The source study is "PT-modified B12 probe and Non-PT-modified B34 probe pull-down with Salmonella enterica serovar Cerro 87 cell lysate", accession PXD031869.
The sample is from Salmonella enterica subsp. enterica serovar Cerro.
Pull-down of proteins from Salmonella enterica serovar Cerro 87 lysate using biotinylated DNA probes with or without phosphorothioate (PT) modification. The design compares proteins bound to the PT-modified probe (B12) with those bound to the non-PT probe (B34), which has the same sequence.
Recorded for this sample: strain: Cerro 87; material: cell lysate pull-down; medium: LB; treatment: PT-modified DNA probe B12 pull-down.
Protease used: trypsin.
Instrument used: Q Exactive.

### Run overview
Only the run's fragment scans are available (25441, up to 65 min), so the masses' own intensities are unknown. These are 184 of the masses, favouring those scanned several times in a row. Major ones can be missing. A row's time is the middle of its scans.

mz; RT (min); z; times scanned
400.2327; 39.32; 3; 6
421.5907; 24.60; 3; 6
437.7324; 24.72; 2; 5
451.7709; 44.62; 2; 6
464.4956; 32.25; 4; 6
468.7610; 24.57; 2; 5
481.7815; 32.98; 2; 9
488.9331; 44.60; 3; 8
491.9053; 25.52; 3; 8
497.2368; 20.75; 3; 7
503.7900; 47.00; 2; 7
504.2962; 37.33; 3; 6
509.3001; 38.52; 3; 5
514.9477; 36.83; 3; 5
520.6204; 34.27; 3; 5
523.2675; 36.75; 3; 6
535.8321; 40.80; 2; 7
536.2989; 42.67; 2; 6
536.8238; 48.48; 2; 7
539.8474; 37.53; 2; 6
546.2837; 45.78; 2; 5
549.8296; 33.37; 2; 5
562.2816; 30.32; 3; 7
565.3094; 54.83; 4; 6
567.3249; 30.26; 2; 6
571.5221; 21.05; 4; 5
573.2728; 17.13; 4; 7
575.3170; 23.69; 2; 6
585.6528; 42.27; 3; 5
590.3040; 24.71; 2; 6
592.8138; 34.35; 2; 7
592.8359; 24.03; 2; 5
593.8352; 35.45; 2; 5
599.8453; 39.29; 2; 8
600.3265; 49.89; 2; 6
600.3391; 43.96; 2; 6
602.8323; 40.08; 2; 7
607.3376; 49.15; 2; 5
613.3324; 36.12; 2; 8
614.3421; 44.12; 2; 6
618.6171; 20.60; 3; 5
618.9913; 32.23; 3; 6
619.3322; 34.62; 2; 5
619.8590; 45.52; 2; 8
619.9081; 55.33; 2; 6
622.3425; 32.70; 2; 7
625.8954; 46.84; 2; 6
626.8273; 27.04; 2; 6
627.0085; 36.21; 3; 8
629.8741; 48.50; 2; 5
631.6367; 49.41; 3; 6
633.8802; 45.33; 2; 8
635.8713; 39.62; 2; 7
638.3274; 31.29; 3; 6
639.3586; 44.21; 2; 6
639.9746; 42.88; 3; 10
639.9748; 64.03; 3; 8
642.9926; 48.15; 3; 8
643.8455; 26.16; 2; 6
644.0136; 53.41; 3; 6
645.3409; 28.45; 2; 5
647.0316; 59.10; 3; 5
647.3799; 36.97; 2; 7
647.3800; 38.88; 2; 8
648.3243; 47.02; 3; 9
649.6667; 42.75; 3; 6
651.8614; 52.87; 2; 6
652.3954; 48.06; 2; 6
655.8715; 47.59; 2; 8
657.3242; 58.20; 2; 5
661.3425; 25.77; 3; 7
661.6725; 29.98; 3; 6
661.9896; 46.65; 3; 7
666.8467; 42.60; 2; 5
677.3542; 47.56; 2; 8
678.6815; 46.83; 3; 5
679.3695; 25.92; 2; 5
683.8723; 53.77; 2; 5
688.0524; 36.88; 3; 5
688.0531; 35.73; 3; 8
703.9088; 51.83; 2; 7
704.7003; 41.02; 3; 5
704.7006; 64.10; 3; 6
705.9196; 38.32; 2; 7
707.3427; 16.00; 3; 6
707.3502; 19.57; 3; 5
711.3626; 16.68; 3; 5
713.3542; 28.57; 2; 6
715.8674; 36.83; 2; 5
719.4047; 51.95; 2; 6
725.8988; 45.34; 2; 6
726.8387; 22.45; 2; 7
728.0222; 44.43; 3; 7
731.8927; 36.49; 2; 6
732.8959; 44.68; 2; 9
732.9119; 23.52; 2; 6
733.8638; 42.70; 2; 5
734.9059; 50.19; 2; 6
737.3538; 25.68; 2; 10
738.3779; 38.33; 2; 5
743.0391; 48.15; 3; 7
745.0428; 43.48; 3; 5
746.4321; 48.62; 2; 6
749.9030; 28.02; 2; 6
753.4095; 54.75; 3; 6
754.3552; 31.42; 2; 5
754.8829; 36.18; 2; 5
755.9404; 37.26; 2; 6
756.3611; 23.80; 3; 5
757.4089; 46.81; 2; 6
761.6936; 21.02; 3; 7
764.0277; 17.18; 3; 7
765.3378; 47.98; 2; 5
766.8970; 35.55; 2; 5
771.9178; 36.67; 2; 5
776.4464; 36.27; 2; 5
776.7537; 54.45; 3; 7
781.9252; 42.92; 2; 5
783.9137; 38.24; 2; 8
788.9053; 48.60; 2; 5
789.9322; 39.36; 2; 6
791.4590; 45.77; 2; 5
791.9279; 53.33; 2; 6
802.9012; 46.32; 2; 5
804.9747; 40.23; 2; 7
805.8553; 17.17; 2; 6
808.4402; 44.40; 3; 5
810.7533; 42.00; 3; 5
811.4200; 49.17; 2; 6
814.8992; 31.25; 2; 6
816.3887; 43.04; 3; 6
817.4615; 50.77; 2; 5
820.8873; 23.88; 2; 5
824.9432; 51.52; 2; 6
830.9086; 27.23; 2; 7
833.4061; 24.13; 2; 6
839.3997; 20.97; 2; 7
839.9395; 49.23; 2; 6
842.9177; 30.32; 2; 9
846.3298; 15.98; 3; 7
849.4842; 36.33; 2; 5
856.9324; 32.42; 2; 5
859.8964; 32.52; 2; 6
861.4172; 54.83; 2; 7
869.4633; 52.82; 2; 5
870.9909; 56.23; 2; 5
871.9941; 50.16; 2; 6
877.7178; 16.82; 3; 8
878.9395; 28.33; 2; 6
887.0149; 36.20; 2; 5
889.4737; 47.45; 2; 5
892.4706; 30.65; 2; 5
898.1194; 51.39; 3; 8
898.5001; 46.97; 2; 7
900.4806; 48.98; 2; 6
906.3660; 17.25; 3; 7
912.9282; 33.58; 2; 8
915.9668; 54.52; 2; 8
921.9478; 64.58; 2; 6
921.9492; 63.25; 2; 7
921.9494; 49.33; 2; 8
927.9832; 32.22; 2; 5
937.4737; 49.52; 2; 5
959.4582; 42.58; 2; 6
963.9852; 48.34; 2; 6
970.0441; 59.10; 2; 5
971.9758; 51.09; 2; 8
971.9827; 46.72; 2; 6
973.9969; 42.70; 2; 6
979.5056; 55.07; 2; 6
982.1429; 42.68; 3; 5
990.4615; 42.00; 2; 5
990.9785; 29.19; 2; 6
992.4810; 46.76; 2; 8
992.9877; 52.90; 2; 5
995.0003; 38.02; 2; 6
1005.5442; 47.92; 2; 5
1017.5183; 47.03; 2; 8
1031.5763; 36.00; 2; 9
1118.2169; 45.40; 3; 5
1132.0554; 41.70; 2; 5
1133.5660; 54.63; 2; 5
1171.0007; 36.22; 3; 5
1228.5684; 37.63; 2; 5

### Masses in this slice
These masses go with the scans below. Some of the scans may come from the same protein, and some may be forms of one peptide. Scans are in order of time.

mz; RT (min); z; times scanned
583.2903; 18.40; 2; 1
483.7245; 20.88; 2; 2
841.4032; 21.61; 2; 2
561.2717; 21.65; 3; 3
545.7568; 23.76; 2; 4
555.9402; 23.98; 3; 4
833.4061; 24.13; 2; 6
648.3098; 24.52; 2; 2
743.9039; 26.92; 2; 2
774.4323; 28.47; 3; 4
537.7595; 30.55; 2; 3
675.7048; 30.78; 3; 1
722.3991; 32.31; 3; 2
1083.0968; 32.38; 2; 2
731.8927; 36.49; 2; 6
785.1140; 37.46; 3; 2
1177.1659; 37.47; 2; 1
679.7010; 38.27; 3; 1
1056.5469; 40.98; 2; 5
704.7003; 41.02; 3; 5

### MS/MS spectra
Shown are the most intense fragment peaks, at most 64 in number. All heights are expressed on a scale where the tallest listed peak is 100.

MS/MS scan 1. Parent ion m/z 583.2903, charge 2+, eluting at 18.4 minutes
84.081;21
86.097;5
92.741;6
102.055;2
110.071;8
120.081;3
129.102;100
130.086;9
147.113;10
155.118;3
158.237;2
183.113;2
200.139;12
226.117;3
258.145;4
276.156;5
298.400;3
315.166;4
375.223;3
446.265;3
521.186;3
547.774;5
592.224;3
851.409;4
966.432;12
What each peak is:
y(1)-18: 129.102
imm(K-17): 84.081
y(8): 966.432
b(2): 200.139
y(1): 147.113
y(1)-17: 130.086
y(9)^2: 547.774
y(2): 276.156
y(7): 851.409
b(3): 315.166
y(2)-18: 258.145
DFEE internal: 521.186
y(3): 375.223
y(4): 446.265
imm(F): 120.081
imm(E): 102.055
b(2)-17: 183.113
Candidate peptides:
#1 AKDFEEAVEK: 99%

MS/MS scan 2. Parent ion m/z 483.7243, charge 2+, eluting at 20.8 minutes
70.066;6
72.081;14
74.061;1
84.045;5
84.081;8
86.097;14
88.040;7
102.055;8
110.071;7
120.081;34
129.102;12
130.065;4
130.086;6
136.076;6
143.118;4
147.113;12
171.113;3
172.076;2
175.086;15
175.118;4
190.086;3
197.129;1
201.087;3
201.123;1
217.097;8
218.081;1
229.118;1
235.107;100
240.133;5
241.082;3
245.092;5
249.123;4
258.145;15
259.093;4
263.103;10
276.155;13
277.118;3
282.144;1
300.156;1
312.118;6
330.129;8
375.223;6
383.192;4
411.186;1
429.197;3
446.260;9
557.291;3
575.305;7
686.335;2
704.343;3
Compared with scan 1, this peptide measures about 199.13 Da lighter. Recurring here: that scan's y(1), y(2), y(3) and y(4).
What each peak is:
a(2): 235.107
imm(F): 120.081
y(2)-18: 258.145
imm(V): 72.081
y(2): 276.155
y(1)-18: 129.102
y(1): 147.113
b(2): 263.103
y(4): 446.260
imm(K-17): 84.081
EEA internal: 330.129
imm(E): 102.055
y(5): 575.305
a(1): 88.040
y(1)-17: 130.086
y(3): 375.223
EEA-18 internal: 312.118
imm(E-18): 84.045
b(2)-18: 245.092
FE-28 internal: 249.123
EE internal: 259.093
AV-28 internal: 143.118
EE-18 internal: 241.082
y(6): 704.343
FE internal: 277.118
y(5)-18: 557.291
EEAV internal: 429.197
EA internal: 201.087
AV internal: 171.113
y(6)-18: 686.335
VE-28 internal: 201.123
VE internal: 229.118
EAV internal: 300.156
EAV-18 internal: 282.144
Candidate peptides:
#1 DFEEAVEK: 99%

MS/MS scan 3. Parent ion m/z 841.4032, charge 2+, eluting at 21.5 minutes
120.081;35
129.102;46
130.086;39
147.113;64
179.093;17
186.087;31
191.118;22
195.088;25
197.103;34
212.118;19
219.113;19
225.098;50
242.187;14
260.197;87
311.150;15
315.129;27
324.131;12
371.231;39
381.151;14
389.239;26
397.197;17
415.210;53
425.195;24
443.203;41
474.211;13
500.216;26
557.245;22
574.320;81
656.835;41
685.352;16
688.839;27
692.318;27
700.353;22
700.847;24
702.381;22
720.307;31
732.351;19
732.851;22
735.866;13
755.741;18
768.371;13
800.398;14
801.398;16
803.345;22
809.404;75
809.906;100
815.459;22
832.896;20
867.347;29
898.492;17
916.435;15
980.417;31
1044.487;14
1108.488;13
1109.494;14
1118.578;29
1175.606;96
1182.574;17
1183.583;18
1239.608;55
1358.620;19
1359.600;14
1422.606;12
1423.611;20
What each peak is:
p-64^2 13C: 809.906
y(11)-64: 1175.606
y(2): 260.197
y(5): 574.320
p-64^2: 809.404
y(1): 147.113
y(11): 1239.608
a(4): 415.210
SH internal: 225.098
y(1)-18: 129.102
y(12)-64^2: 656.835
b(4): 443.203
y(3)-18: 371.231
y(1)-17: 130.086
imm(F): 120.081
SH-28 internal: 197.103
b(7): 720.307
QG internal: 186.087
b(9): 980.417
y(10)-64: 1118.578
b(8): 867.347
y(12)^2: 688.839
GQE internal: 315.129
a(7): 692.318
y(3): 389.239
HG internal: 195.088
b(4)-18: 425.195
b(8)-64: 803.345
y(13)^2 13C: 732.851
b(6): 557.245
y(13)-64^2: 700.353
y(7): 815.459
a(2): 191.118
y(6): 702.381
b(13) 13C: 1423.611
p-17^2: 832.896
b(2): 219.113
y(13)^2: 732.351
b(13)-64: 1358.620
y(10) 13C: 1183.583
y(10): 1182.574
y(6)-17: 685.352
b(9)-64: 916.435
b(10) 13C: 1109.494
b(10)-64: 1044.487
y(2)-18: 242.187
b(10): 1108.488
b(13): 1422.606
Candidate peptides:
#1 FASHGGYM(ox)LQGQELK: 99%

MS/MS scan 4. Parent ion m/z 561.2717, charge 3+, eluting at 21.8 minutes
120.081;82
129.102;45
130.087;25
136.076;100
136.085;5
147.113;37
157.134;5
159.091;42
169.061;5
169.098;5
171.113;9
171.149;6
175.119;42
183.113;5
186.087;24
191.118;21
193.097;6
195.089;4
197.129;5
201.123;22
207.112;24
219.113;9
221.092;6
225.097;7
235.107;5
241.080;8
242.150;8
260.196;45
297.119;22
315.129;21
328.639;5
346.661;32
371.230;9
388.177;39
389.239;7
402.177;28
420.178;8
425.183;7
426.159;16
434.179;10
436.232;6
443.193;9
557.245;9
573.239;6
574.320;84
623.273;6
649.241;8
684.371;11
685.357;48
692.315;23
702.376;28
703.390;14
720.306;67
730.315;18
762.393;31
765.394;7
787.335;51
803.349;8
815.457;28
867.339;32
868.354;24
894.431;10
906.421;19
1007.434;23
Same neutral mass as scan 3, at another charge and at about the same time. Recurring here: scan 3's b(7), b(8), y(1), y(2), y(3), y(5), y(6) and y(7).
What each peak is:
imm(Y): 136.076
y(5): 574.320
imm(F): 120.081
b(7): 720.306
y(6)-17: 685.357
y(1)-18: 129.102
y(2): 260.196
y(1): 147.113
b(8): 867.339
y(7): 815.457
y(6): 702.376
y(1)-17: 130.087
QG internal: 186.087
a(7): 692.315
GQE-18 internal: 297.119
a(2): 191.118
GQE internal: 315.129
y(6)-18: 684.371
b(8)^2: 434.179
y(3)-18: 371.230
b(6): 557.245
b(2): 219.113
b(8)-64: 803.349
LQ internal: 242.150
y(3): 389.239
SH internal: 225.097
GY-28 internal: 193.097
GY internal: 221.092
HG internal: 195.089
Candidate peptides:
#1 FASHGGYM(ox)LQGQELK: 99%

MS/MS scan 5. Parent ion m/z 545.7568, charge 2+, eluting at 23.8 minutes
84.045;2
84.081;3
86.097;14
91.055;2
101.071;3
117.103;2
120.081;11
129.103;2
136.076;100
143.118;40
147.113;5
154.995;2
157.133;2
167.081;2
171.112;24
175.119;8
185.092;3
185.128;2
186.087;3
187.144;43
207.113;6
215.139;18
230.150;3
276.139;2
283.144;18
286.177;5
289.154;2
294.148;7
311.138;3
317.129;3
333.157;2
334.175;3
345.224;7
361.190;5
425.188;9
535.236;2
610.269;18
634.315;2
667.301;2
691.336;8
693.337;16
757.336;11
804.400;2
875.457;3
What each peak is:
imm(Y): 136.076
a(2): 143.118
b(2): 171.112
YF-28 internal: 283.144
y(5): 610.269
y(6)-64: 693.337
imm(F): 120.081
y(6): 757.336
y(3): 425.188
y(2): 294.148
y(1): 147.113
y(3)-64: 361.190
imm(Q): 101.071
b(3): 334.175
y(2)-64: 230.150
YF internal: 311.138
GQ internal: 186.087
GQM internal: 317.129
imm(K-17): 84.081
imm(Q-17): 84.045
y(1)-18: 129.103
y(4)-18: 535.236
y(2)-18: 276.139
FGQ internal: 333.157
Candidate peptides:
#1 VAYFGQMM(ox)K: 98%

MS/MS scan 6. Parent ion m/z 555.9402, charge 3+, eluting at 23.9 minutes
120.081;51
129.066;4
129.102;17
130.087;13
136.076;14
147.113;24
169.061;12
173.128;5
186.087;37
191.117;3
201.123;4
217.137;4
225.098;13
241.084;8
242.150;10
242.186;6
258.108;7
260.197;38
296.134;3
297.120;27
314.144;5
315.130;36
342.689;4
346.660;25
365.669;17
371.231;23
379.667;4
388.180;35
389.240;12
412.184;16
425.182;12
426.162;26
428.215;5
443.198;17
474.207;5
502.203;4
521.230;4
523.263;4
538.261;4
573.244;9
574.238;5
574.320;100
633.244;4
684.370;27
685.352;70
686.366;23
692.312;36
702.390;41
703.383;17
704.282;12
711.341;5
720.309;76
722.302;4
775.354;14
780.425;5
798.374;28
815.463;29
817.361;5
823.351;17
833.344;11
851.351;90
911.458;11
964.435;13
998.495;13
Compared with scan 3, this peptide measures about 15.99 Da lighter. The peaks in common include scan 3's b(7), y(1), y(2), y(3), y(5) and y(7). Moved by the same mass: that scan's b(8) to 851.351, b(9) to 964.435.
What each peak is:
y(5): 574.320
b(8): 851.351
b(7): 720.309
y(6)-17: 685.352
imm(F): 120.081
y(2): 260.197
QG internal: 186.087
a(7): 692.312
GQE internal: 315.130
y(7): 815.463
y(6)-18: 684.370
GQE-18 internal: 297.120
y(1): 147.113
y(3)-18: 371.231
y(1)-18: 129.102
a(8): 823.351
imm(Y): 136.076
SH internal: 225.098
b(9): 964.435
y(1)-17: 130.087
y(3): 389.240
b(8)-18: 833.344
LQ internal: 242.150
QE internal: 258.108
y(2)-18: 242.186
QGQ internal: 314.144
GQEL internal: 428.215
y(6)-18^2: 342.689
a(2): 191.117
ASH internal: 296.134
Candidate peptides:
#1 FASHGGYMLQGQELK: 99%

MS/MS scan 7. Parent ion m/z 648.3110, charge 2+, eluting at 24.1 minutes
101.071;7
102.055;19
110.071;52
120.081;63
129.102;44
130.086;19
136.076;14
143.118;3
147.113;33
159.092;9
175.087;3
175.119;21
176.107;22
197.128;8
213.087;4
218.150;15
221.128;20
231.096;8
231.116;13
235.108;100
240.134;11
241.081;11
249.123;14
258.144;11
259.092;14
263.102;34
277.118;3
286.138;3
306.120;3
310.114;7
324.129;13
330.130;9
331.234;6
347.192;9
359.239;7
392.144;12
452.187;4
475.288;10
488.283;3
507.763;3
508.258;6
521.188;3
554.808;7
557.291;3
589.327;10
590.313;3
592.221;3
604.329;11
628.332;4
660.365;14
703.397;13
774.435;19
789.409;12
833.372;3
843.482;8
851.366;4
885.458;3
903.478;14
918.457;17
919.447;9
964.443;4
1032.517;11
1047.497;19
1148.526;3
What each peak is:
a(2): 235.108
imm(F): 120.081
y(1)-18: 129.102
b(2): 263.102
y(1): 147.113
y(1)-17: 130.086
y(7): 774.435
imm(E): 102.055
EE internal: 259.092
FE-28 internal: 249.123
y(8): 903.478
y(6): 703.397
b(3): 392.144
y(5): 604.329
y(2)-18: 258.144
EE-18 internal: 241.081
y(9): 1032.517
y(4): 475.288
EEA internal: 330.130
y(3): 347.192
EE-28 internal: 231.096
FE internal: 277.118
b(4): 521.188
y(9)-18^2: 507.763
b(5): 592.221
Candidate peptides:
#1 DFEEAVEKAEK via the M+1 peak: 99%

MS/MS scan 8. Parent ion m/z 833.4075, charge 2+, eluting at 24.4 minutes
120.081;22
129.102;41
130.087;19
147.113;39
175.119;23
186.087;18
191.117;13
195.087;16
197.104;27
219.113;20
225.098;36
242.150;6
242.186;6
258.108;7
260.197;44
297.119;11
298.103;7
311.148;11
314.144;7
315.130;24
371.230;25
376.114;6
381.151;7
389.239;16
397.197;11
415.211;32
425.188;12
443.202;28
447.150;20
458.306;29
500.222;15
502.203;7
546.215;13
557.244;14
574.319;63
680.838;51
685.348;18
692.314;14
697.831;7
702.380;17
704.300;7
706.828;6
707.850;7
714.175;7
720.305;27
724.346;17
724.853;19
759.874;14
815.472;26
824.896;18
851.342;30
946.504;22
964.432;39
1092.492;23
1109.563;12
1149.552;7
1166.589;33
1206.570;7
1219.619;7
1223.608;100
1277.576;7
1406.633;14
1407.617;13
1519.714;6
Same neutral mass as scan 6, at another charge and at about the same time. Recurring here: that scan's b(7), b(8), b(9), y(1), y(2), y(3), y(5) and y(7).
What each peak is:
y(11): 1223.608
y(5): 574.319
y(12)^2: 680.838
y(2): 260.197
y(1)-18: 129.102
b(9): 964.432
y(1): 147.113
SH internal: 225.098
y(10): 1166.589
a(4): 415.211
b(8): 851.342
b(4): 443.202
b(7): 720.305
SH-28 internal: 197.104
y(7): 815.472
y(3)-18: 371.230
GQE internal: 315.130
b(10): 1092.492
imm(F): 120.081
y(8): 946.504
b(2): 219.113
y(13)^2 13C: 724.853
y(1)-17: 130.087
QG internal: 186.087
y(6)-17: 685.348
p-17^2: 824.896
y(6): 702.380
y(13)^2: 724.346
HG internal: 195.087
y(3): 389.239
b(5): 500.222
y(14)^2: 759.874
b(6): 557.244
b(13): 1406.633
a(7): 692.314
a(2): 191.117
y(9): 1109.563
b(4)-18: 425.188
GQE-18 internal: 297.119
QE internal: 258.108
y(10)-17: 1149.552
b(12): 1277.576
y(11)-17: 1206.570
QGQ internal: 314.144
b(14): 1519.714
LQ internal: 242.150
y(2)-18: 242.186
Candidate peptides:
#1 FASHGGYMLQGQELK: 99%

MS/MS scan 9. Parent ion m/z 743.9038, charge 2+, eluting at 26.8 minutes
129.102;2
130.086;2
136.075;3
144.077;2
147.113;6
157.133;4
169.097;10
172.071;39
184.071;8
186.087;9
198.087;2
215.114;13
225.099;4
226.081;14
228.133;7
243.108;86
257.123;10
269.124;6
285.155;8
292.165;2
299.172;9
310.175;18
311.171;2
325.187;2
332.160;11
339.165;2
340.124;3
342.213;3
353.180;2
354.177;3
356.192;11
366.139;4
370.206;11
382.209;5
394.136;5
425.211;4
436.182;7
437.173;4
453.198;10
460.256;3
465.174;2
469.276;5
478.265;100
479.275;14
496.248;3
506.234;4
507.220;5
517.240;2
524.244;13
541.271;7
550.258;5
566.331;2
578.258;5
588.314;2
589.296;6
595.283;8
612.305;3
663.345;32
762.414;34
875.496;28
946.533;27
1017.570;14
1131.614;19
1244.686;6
What each peak is:
y(4): 478.265
b(3): 243.108
b(2): 172.071
y(7): 762.414
y(6): 663.345
y(8): 875.496
y(9): 946.533
y(11): 1131.614
y(2): 310.175
b(3)-17: 226.081
y(10): 1017.570
a(3): 215.114
b(6)-17: 524.244
PAY internal: 332.160
ALNA internal: 370.206
b(4): 356.192
PA internal: 169.097
NAA internal: 257.123
ALN internal: 299.172
NA internal: 186.087
VGQ internal: 285.155
b(7)-17: 595.283
b(6): 541.271
LN internal: 228.133
y(1): 147.113
y(5)-17: 589.296
y(12): 1244.686
VGQP internal: 382.209
b(3)-18: 225.099
imm(Y): 136.075
GQPA internal: 354.177
b(7): 612.305
y(4)-18: 460.256
y(1)-17: 130.086
y(2)-18: 292.165
b(4)-17: 339.165
a(2): 144.077
y(1)-18: 129.102
Candidate peptides:
#1 NGALNAAIVGQPAYK: 99%

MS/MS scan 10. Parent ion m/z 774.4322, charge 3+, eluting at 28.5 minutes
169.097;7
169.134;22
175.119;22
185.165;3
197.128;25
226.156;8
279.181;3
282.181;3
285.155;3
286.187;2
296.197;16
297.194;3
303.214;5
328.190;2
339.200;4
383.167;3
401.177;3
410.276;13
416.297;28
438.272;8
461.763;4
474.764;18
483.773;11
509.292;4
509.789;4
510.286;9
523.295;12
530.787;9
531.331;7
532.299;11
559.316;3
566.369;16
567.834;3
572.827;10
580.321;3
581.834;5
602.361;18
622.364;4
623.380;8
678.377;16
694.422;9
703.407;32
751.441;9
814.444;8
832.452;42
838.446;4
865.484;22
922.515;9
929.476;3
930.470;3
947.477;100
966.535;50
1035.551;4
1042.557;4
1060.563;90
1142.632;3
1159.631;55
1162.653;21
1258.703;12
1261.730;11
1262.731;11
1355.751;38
What each peak is:
y(8): 947.477
y(9): 1060.563
y(10): 1159.631
b(11): 966.535
y(7): 832.452
y(12): 1355.751
y(6): 703.407
y(3): 416.297
b(4)-17^2: 197.128
y(1): 175.119
b(10): 865.484
b(13): 1162.653
y(5): 602.361
b(11)-18^2: 474.764
y(12)^2: 678.377
PVV internal: 296.197
b(6): 566.369
b(4): 410.276
y(11): 1258.703
b(12)-18^2: 523.295
b(14) 13C: 1262.731
b(14): 1261.730
b(12)^2: 532.299
b(11)^2: 483.773
b(13)-18^2: 572.827
b(9): 751.441
y(9)^2: 530.787
b(8): 694.422
b(7): 623.380
b(2): 226.156
y(15)^2: 814.444
PAIGV internal: 438.272
y(4): 531.331
PA internal: 169.097
b(13)^2: 581.834
y(2): 303.214
b(8)-17^2: 339.200
y(9)-18: 1042.557
b(14)-18^2: 622.364
y(8)-18: 929.476
y(10)^2: 580.321
b(3): 297.194
PAI internal: 282.181
b(3)-18: 279.181
GVGA internal: 285.155
y(2)-17: 286.187
Candidate peptides:
#1 KPAIGVGAGNTPVVIDETADIKR: 99%

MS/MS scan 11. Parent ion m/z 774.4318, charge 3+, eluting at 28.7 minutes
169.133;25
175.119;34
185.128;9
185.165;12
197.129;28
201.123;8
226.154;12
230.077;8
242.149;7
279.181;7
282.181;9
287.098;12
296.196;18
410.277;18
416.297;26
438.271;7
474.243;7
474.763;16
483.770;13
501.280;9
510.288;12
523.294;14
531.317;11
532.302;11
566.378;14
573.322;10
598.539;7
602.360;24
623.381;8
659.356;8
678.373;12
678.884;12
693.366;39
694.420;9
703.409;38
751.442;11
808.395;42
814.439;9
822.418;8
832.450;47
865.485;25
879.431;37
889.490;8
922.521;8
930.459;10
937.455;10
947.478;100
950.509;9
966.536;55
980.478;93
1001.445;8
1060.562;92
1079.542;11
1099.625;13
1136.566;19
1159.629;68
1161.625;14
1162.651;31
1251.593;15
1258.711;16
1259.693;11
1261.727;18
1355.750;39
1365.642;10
The same precursor as scan 10 and at about the same time. The peaks in common include that scan's y(7), y(8), y(9), y(10), y(11), y(12), y(12)^2 and y(15)^2.
What each peak is:
y(8): 947.478
y(9): 1060.562
y(10): 1159.629
b(11): 966.536
y(7): 832.450
y(12): 1355.750
y(6): 703.409
y(1): 175.119
b(13): 1162.651
b(4)-17^2: 197.129
y(3): 416.297
b(10): 865.485
y(5): 602.360
b(14): 1261.727
b(4): 410.277
PVV internal: 296.196
y(11): 1258.711
b(11)-18^2: 474.763
b(12)-18^2: 523.294
b(11)^2: 483.770
y(12)^2: 678.373
b(2): 226.154
b(12)^2: 532.302
y(4): 531.317
b(9): 751.442
y(8)-17: 930.459
b(13)-17^2: 573.322
b(8): 694.420
y(15)^2: 814.439
PAI internal: 282.181
AI internal: 185.128
b(7): 623.381
PAIGV internal: 438.271
b(3)-18: 279.181
y(8)^2: 474.243
AIG internal: 242.149
Candidate peptides:
#1 KPAIGVGAGNTPVVIDETADIKR: 99%

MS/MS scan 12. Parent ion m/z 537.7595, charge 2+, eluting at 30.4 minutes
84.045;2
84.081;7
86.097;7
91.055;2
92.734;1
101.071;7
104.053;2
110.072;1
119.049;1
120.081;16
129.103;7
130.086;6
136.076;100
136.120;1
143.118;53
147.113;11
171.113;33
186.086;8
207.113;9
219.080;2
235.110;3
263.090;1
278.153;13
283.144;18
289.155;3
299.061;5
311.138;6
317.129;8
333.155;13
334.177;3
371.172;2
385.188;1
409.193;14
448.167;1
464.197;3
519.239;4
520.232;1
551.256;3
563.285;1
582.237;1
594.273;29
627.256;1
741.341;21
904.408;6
Compared with scan 5, the neutral mass is about 15.99 Da lighter. Recurring here: scan 5's b(2), b(3) and y(1). Moved by the same mass: that scan's y(2) to 278.153, y(3) to 409.193, y(5) to 594.273, y(6) to 741.341.
What each peak is:
imm(Y): 136.076
a(2): 143.118
b(2): 171.113
y(5): 594.273
y(6): 741.341
YF-28 internal: 283.144
imm(F): 120.081
y(3): 409.193
FGQ internal: 333.155
y(2): 278.153
y(1): 147.113
AY-28 internal: 207.113
GQ internal: 186.086
GQM internal: 317.129
imm(Q): 101.071
imm(K-17): 84.081
y(1)-18: 129.103
y(7): 904.408
YF internal: 311.138
y(1)-17: 130.086
y(4)-18: 519.239
FGQM internal: 464.197
AY internal: 235.110
b(3): 334.177
y(6)^2: 371.172
imm(M): 104.053
imm(Q-17): 84.045
MM internal: 263.090
GQMM internal: 448.167
Candidate peptides:
#1 VAYFGQMMK: 99%

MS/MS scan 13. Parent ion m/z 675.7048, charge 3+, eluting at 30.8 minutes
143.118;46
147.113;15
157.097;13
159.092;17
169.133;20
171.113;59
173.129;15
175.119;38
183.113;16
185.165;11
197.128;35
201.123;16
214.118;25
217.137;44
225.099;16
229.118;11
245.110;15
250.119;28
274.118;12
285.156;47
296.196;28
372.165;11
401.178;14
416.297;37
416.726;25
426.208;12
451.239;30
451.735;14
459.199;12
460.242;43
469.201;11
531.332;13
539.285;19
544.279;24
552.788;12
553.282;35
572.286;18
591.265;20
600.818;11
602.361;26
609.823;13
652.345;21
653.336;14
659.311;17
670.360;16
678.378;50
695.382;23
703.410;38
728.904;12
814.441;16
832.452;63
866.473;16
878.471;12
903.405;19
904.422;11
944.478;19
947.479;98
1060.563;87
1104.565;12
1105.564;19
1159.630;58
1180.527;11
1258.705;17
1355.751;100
Compared with scan 11, the neutral mass is about 296.18 Da lighter. The peaks in common include that scan's y(7), y(8), y(9), y(10), y(11), y(12), y(12)^2 and y(15)^2. Shifted by that mass: scan 11's b(13) to 866.473 (b(10) here).
What each peak is:
y(12): 1355.751
y(8): 947.479
y(9): 1060.563
y(7): 832.452
b(2): 171.113
y(10): 1159.630
y(12)^2: 678.378
GVGA internal: 285.156
a(2): 143.118
y(6): 703.410
y(1): 175.119
y(3): 416.297
PV internal: 197.128
PVV internal: 296.196
y(5): 602.361
GVG internal: 214.118
y(7)^2: 416.726
b(8)-18: 652.345
PV-28 internal: 169.133
y(11): 1258.705
b(10): 866.473
y(15)^2: 814.441
ID-28 internal: 201.123
GV internal: 157.097
y(13)^2: 728.904
y(17)^2: 878.471
ID internal: 229.118
Candidate peptides:
#1 IGVGAGNTPVVIDETADIKR: 99%

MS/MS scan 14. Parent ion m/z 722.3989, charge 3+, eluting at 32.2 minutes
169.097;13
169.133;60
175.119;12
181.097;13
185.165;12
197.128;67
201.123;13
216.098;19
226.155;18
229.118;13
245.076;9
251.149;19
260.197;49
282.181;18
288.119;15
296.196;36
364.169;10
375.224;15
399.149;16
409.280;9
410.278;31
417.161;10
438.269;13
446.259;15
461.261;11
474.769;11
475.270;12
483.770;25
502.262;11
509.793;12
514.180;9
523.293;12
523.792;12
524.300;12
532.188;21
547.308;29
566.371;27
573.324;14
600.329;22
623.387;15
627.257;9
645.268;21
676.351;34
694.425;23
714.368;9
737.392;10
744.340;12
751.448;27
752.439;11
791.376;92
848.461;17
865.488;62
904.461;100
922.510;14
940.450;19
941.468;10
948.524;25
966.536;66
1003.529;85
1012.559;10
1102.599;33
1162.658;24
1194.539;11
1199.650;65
Against scan 11, the neutral mass is about 156.10 Da lighter. The peaks in common include that scan's b(4), b(7), b(8), b(9), b(10), b(11), b(11)^2 and b(13). Shifted by that mass: that scan's y(3) to 260.197 (y(2) here), y(4) to 375.224 (y(3) here), y(5) to 446.259 (y(4) here), y(6) to 547.308 (y(5) here), y(7) to 676.351 (y(6) here).
What each peak is:
y(8): 904.461
y(7): 791.376
y(9): 1003.529
b(4)-17^2: 197.128
b(11): 966.536
y(11): 1199.650
b(10): 865.488
y(2): 260.197
PVV internal: 296.196
y(6): 676.351
y(10): 1102.599
b(4): 410.278
y(5): 547.308
b(6): 566.371
b(9): 751.448
b(11)^2: 483.770
b(11)-18: 948.524
b(13): 1162.658
b(8): 694.425
y(11)^2: 600.329
NT internal: 216.098
b(2): 226.155
PAI internal: 282.181
b(10)-17: 848.461
y(4): 446.259
b(7): 623.387
y(3): 375.224
TAD internal: 288.119
b(13)-17^2: 573.324
PA internal: 169.097
ID-28 internal: 201.123
ID internal: 229.118
PAIGV internal: 438.269
b(12)-18^2 13C: 523.792
b(11)-18^2 13C: 475.270
b(12)-18^2: 523.293
b(11)-18^2: 474.769
DETA internal: 417.161
DE internal: 245.076
PVVI internal: 409.280
Candidate peptides:
#1 KPAIGVGAGNTPVVIDETADIK: 99%

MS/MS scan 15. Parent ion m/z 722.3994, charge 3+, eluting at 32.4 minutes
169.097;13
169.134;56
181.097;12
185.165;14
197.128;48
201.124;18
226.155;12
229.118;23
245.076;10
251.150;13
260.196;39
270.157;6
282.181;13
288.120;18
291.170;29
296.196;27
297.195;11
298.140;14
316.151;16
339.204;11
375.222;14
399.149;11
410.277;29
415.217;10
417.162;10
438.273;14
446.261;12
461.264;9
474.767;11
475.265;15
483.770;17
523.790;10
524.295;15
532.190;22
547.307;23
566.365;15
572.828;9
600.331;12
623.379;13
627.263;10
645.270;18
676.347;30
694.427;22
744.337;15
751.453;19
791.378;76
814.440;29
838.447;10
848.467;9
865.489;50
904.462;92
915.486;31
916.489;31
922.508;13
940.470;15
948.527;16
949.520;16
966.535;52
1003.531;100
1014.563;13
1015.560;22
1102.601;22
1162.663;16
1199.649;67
Same precursor as scan 14 and at about the same time. Shared peaks include scan 14's y(5), y(6), y(7), y(8), y(9), y(10), y(11) and y(11)^2.
What each peak is:
y(9): 1003.531
y(8): 904.462
y(7): 791.378
y(11): 1199.649
b(11): 966.535
b(10): 865.489
b(4)-17^2: 197.128
y(2): 260.196
y(6): 676.347
b(4): 410.277
PVV internal: 296.196
ID internal: 229.118
y(5): 547.307
y(10): 1102.601
b(8): 694.427
b(9): 751.453
TAD internal: 288.120
ID-28 internal: 201.124
b(11)^2: 483.770
b(11)-17: 949.520
b(11)-18: 948.527
b(13): 1162.663
b(6): 566.365
b(11)-17^2: 475.265
y(3): 375.222
PAIGV internal: 438.273
PA internal: 169.097
PAI internal: 282.181
b(7): 623.379
y(11)^2: 600.331
y(4): 446.261
b(2): 226.155
b(3): 297.195
b(11)-18^2: 474.767
b(8)-17^2: 339.204
DE internal: 245.076
b(12)-17^2: 523.790
DETA internal: 417.162
b(10)-17: 848.467
b(13)-18^2: 572.828
Candidate peptides:
#1 KPAIGVGAGNTPVVIDETADIK: 99%

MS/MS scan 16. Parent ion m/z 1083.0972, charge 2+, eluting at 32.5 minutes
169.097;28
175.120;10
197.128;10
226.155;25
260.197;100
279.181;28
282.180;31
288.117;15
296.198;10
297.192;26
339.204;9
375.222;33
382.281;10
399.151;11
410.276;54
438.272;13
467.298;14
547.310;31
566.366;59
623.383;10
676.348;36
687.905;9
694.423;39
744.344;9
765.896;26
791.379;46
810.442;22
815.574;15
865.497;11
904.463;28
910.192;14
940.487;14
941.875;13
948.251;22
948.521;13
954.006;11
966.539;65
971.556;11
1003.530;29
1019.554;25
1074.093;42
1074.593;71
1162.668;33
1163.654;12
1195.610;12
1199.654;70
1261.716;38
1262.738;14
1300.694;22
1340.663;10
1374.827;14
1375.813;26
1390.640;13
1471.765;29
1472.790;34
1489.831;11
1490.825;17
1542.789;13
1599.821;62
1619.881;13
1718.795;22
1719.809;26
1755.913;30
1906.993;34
The same neutral mass as scan 15, at another charge and at about the same time. Shared peaks include scan 15's y(2), y(3), y(5), y(6), y(7), y(8), y(9) and y(11).
What each peak is:
y(2): 260.197
p-17^2: 1074.593
y(11): 1199.654
b(11): 966.539
y(16): 1599.821
b(6): 566.366
b(4): 410.276
y(7): 791.379
p-18^2: 1074.093
b(8): 694.423
b(14): 1261.716
y(6): 676.348
y(3): 375.222
b(13): 1162.668
PAI internal: 282.180
y(5): 547.310
y(18): 1755.913
y(14): 1471.765
y(9): 1003.530
b(3)-18: 279.181
y(8): 904.463
PA internal: 169.097
b(3): 297.192
b(2): 226.155
y(12): 1300.694
b(16) 13C: 1490.825
TAD internal: 288.117
b(5): 467.298
b(11)-18: 948.521
PAIGV internal: 438.272
y(15): 1542.789
b(16): 1489.831
b(10): 865.497
PVV internal: 296.198
PV internal: 197.128
b(7): 623.383
a(4): 382.281
b(15)^2: 687.905
PAIG internal: 339.204
Candidate peptides:
#1 KPAIGVGAGNTPVVIDETADIK: 99%

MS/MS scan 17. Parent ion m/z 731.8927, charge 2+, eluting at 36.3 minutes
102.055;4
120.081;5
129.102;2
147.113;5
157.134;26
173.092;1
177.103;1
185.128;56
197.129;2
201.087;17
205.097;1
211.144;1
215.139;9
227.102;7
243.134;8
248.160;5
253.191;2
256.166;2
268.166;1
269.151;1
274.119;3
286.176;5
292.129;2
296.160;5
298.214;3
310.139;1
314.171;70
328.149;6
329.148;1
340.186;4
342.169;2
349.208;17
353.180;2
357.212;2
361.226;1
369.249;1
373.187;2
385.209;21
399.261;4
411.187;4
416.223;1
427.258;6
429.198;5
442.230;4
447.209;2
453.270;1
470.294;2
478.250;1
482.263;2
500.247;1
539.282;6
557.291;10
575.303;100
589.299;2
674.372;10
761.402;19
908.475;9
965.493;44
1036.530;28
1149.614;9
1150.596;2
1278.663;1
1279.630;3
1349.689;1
What each peak is:
y(5): 575.303
b(3): 314.171
b(2): 185.128
y(9): 965.493
y(10): 1036.530
a(2): 157.134
AELA internal: 385.209
y(7): 761.402
y(3): 349.208
AE internal: 201.087
y(5)-18: 557.291
y(6): 674.372
y(11): 1149.614
EL-28 internal: 215.139
y(8): 908.475
EL internal: 243.134
PE internal: 227.102
PET internal: 328.149
b(4): 427.258
b(3)-18: 296.160
imm(F): 120.081
a(3): 286.176
PETT internal: 429.198
y(1): 147.113
y(2): 248.160
a(4): 399.261
imm(E): 102.055
GFS-18 internal: 274.119
VP internal: 197.129
GFS internal: 292.129
y(1)-18: 129.102
PET-18 internal: 310.139
y(13): 1349.689
y(12): 1278.663
AE-28 internal: 173.092
GF-28 internal: 177.103
GF internal: 205.097
y(4): 478.250
Candidate peptides:
#1 IAELAGFSVPETTK: 99%

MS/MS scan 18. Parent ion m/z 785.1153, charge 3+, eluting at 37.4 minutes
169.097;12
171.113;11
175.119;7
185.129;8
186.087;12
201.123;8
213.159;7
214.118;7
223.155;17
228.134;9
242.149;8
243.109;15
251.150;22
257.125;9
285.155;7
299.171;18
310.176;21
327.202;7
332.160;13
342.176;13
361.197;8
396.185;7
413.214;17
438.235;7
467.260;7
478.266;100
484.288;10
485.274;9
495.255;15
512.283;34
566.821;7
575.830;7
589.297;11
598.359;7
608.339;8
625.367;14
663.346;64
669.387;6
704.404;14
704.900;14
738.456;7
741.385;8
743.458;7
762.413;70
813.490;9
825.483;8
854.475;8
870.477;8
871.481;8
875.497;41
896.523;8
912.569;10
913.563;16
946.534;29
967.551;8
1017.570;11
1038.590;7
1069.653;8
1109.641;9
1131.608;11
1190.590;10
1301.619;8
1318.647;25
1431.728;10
Against scan 9, the neutral mass is about 866.53 Da heavier. Shared peaks include that scan's y(2), y(4), y(6), y(7), y(8), y(9), y(10) and y(11). Moved by the same mass: that scan's b(2) to 1038.590 (b(10) here), b(3) to 1109.641 (b(11) here).
What each peak is:
y(4): 478.266
y(7): 762.413
y(6): 663.346
y(8): 875.497
b(5): 512.283
y(9): 946.534
y(2): 310.176
b(3): 299.171
b(4): 413.214
QN internal: 243.109
b(5)-17: 495.255
b(6): 625.367
b(14)^2 13C: 704.900
b(14)^2: 704.404
VQN internal: 342.176
PAY internal: 332.160
PA internal: 169.097
NA internal: 186.087
y(11): 1131.608
y(5)-17: 589.297
y(10): 1017.570
b(2): 171.113
a(5): 484.288
b(11): 1109.641
VQ internal: 228.134
NAA internal: 257.125
AL internal: 185.129
GAL internal: 242.149
b(6)-17: 608.339
NVI internal: 327.202
NV internal: 214.118
VGQ internal: 285.155
b(7): 738.456
b(10): 1038.590
b(4)-17: 396.185
VI internal: 213.159
Candidate peptides:
#1 AVQNVILKN(deam)GALNAAIVGQPAYK: 70%

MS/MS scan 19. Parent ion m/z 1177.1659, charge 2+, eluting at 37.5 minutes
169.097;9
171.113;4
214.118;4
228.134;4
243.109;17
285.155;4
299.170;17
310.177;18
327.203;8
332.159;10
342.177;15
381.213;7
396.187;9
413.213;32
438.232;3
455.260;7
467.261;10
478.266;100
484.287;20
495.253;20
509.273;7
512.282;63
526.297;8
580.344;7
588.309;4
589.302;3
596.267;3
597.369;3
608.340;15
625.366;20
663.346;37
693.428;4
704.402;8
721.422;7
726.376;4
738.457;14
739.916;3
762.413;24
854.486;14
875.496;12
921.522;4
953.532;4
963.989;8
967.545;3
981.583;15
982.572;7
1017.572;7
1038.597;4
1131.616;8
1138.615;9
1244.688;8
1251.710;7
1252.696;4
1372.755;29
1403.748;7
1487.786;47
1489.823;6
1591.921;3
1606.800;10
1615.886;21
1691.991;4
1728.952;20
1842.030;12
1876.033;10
Against scan 9, this peptide measures about 866.52 Da heavier. The peaks in common include that scan's y(2), y(4), y(6), y(7), y(8), y(10), y(11) and y(12). Moved by the same mass: scan 9's b(2) to 1038.597 (b(10) here).
What each peak is:
y(4): 478.266
b(5): 512.282
y(15): 1487.786
y(6): 663.346
b(4): 413.213
y(14): 1372.755
y(7): 762.413
y(16): 1615.886
b(6): 625.366
a(5): 484.287
b(5)-17: 495.253
y(17): 1728.952
y(2): 310.177
QN internal: 243.109
b(3): 299.170
VQN internal: 342.177
b(6)-17: 608.340
b(9): 981.583
b(7): 738.457
y(8): 875.496
y(18): 1842.030
PAY internal: 332.159
b(4)-17: 396.187
PA internal: 169.097
b(14)^2: 704.402
y(12): 1244.688
NVI internal: 327.203
y(11): 1131.616
b(7)-17: 721.422
y(3): 381.213
QNVI internal: 455.260
y(10): 1017.572
VQ internal: 228.134
NV internal: 214.118
VGQ internal: 285.155
y(18)^2: 921.522
b(2): 171.113
b(10): 1038.597
b(16): 1591.921
b(15)^2: 739.916
a(6): 597.369
y(5)-17: 589.302
Candidate peptides:
#1 AVQNVILKN(deam)GALNAAIVGQPAYK: 99%

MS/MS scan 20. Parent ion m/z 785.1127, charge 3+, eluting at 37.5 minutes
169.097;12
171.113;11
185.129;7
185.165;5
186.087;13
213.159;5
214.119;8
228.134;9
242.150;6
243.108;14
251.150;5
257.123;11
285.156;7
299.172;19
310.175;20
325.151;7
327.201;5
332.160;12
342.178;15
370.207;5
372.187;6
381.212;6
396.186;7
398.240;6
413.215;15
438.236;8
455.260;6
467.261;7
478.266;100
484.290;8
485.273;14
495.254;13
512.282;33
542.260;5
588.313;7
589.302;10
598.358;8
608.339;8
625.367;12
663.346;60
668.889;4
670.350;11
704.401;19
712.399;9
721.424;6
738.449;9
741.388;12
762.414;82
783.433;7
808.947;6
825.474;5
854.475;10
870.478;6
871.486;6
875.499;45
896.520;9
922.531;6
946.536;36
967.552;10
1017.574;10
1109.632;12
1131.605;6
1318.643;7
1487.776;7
Same neutral mass as scan 19, in a different charge state and at about the same time. Shared peaks include that scan's y(2), y(3), y(4), y(6), y(7), y(8), y(10) and y(15).
What each peak is:
y(4): 478.266
y(7): 762.414
y(6): 663.346
y(8): 875.499
y(9): 946.536
b(5): 512.282
y(2): 310.175
b(14)^2: 704.401
b(3): 299.172
VQN internal: 342.178
b(4): 413.215
QN internal: 243.108
b(5)-17: 495.254
NA internal: 186.087
PAY internal: 332.160
b(11): 1109.632
PA internal: 169.097
b(6): 625.367
b(2): 171.113
NAA internal: 257.123
y(10): 1017.574
y(5)-17: 589.302
VQ internal: 228.134
b(7): 738.449
NV internal: 214.119
b(6)-17: 608.339
a(5): 484.290
y(15): 1487.776
b(4)-17: 396.186
VGQ internal: 285.156
AL internal: 185.129
IVGQ internal: 398.240
b(7)-17: 721.424
y(3): 381.212
QNVI internal: 455.260
KN(deam)GA internal: 372.187
GAL internal: 242.150
NVI internal: 327.201
VI internal: 213.159
VI-28 internal: 185.165
ALNA internal: 370.207
b(13)^2: 668.889
Candidate peptides:
#1 AVQNVILKN(deam)GALNAAIVGQPAYK: 90%

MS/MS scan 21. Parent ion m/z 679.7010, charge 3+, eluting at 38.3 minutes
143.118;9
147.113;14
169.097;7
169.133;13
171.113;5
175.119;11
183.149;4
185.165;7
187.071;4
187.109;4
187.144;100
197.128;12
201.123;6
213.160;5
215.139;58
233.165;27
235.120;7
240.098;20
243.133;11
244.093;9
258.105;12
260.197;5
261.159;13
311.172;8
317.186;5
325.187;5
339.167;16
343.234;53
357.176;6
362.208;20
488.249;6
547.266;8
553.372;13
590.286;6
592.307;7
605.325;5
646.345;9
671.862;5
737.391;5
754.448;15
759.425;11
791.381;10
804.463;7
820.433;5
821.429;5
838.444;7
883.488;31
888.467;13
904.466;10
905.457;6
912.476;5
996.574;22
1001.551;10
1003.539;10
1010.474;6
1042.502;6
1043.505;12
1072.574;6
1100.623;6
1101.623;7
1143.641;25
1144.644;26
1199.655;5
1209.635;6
Relative to scan 14, the neutral mass is about 128.09 Da lighter. The peaks in common include that scan's y(2), y(7), y(8), y(9) and y(11). Shifted by that mass: scan 14's b(10) to 737.391 (b(9) here), b(11) to 838.444 (b(10) here).
What each peak is:
y(1): 147.113
y(9): 1003.539
y(7): 791.381
y(8): 904.466
b(10): 838.444
b(2): 169.097
b(10)-18 13C: 821.429
b(10)-18: 820.433
y(11): 1199.655
b(9): 737.391
y(2): 260.197
Candidate peptides:
#1 PAIGVGAGNTPVVIDETADIK: 90%

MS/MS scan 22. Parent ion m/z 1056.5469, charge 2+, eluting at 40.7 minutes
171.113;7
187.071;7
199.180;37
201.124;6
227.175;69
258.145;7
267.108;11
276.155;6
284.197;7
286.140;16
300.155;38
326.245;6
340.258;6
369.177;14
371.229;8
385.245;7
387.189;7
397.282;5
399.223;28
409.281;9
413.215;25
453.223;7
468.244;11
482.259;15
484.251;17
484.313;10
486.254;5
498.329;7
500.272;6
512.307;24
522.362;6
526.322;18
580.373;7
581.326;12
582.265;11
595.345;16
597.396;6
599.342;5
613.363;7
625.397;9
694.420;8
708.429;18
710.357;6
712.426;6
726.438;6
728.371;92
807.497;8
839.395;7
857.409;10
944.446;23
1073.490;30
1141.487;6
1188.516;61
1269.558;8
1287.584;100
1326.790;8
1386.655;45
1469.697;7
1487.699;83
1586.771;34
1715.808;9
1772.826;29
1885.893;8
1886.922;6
What each peak is:
y(11): 1287.584
y(6): 728.371
y(13): 1487.699
b(2): 227.175
y(10): 1188.516
y(12): 1386.655
IGE internal: 300.155
a(2): 199.180
y(14): 1586.771
y(9): 1073.490
y(16): 1772.826
IGEV internal: 399.223
y(3): 413.215
y(8): 944.446
b(7)-18: 708.429
b(5): 526.322
y(4): 484.251
GEV internal: 286.140
HE internal: 267.108
PFAHE internal: 582.265
y(7): 857.409
b(6): 625.397
y(15): 1715.808
b(8)-18: 807.497
LIG internal: 284.197
GEVT internal: 387.189
GE internal: 187.071
y(2)-18: 258.145
y(7)-18: 839.395
IG internal: 171.113
PFAH internal: 453.223
y(13)-18: 1469.697
a(5): 498.329
b(3): 340.258
b(7): 726.438
y(6)-18: 710.357
VT internal: 201.124
y(2): 276.155
a(6): 597.396
b(4): 397.282
Candidate peptides:
#1 ILIGEVTVVDESEPFAHEK: 99%

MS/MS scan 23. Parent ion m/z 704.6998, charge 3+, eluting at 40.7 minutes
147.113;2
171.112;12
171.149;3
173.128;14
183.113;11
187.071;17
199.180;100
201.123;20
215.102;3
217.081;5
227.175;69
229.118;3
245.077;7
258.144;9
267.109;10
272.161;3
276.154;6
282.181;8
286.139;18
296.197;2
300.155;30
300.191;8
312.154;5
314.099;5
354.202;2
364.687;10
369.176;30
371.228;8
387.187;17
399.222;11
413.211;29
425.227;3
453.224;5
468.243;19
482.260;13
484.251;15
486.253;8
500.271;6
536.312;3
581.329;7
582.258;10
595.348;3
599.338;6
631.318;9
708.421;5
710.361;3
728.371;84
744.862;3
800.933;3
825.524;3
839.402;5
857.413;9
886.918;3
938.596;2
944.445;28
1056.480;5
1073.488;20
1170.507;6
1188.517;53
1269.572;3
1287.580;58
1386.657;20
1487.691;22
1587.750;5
Same neutral mass as scan 22, at another charge and at about the same time. Recurring here: scan 22's y(6), y(7), y(8), y(9), y(10), y(11), y(12) and y(13).
What each peak is:
a(2): 199.180
y(6): 728.371
b(2): 227.175
y(11): 1287.580
y(10): 1188.517
IGE internal: 300.155
y(3): 413.211
y(8): 944.445
y(13): 1487.691
y(12): 1386.657
y(9): 1073.488
VT internal: 201.123
GEV internal: 286.139
GEVT internal: 387.187
GE internal: 187.071
y(4): 484.251
VT-28 internal: 173.128
IG internal: 171.112
IGEV internal: 399.222
VT-18 internal: 183.113
y(6)^2: 364.687
HE internal: 267.109
y(2)-18: 258.144
y(7): 857.413
y(5): 631.318
VTV-18 internal: 282.181
VTV internal: 300.191
DE internal: 245.077
y(10)-18: 1170.507
y(2): 276.154
PFAH internal: 453.224
b(7)-18: 708.421
y(7)-18: 839.402
ES internal: 217.081
VD internal: 215.102
y(16)^2: 886.918
EV internal: 229.118
y(6)-18: 710.361
y(11)-18: 1269.572
y(1): 147.113
Candidate peptides:
#1 ILIGEVTVVDESEPFAHEK: 99%

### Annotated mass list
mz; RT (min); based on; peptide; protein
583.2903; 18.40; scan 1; AKDFEEAVEK; adhE
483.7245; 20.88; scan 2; DFEEAVEK; adhE
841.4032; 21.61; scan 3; FASHGGYM(ox)LQGQELK; adhE
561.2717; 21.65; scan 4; FASHGGYM(ox)LQGQELK; adhE
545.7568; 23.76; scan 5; VAYFGQMM(ox)K; adhE
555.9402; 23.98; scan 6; FASHGGYMLQGQELK; adhE
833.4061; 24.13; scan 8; FASHGGYMLQGQELK; adhE
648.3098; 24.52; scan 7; DFEEAVEKAEK via the M+1 peak; adhE
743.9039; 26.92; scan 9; NGALNAAIVGQPAYK; adhE
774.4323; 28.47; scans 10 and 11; KPAIGVGAGNTPVVIDETADIKR; adhE
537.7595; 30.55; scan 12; VAYFGQMMK; adhE
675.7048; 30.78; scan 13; IGVGAGNTPVVIDETADIKR; adhE
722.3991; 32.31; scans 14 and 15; KPAIGVGAGNTPVVIDETADIK; adhE
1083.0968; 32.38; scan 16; KPAIGVGAGNTPVVIDETADIK; adhE
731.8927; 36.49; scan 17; IAELAGFSVPETTK; adhE
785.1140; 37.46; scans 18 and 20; AVQNVILKN(deam)GALNAAIVGQPAYK; adhE
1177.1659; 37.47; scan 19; AVQNVILKN(deam)GALNAAIVGQPAYK; adhE
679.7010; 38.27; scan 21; PAIGVGAGNTPVVIDETADIK; adhE
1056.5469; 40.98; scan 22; ILIGEVTVVDESEPFAHEK; adhE
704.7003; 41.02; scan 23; ILIGEVTVVDESEPFAHEK; adhE

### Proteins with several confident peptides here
- Scans 1, 2, 3, 4, 5, 6, 7, 8, 9, 10, 11, 12, 13, 14, 15, 16, 17, 19, 20, 21, 22 and 23: 13 peptides of Aldehyde-alcohol dehydrogenase (adhE, A0A2T9QFM1). These scans cover residues 207-229, 266-336, 346-358 and 382-390 of its 892 residues. Scan 18 may belong here too.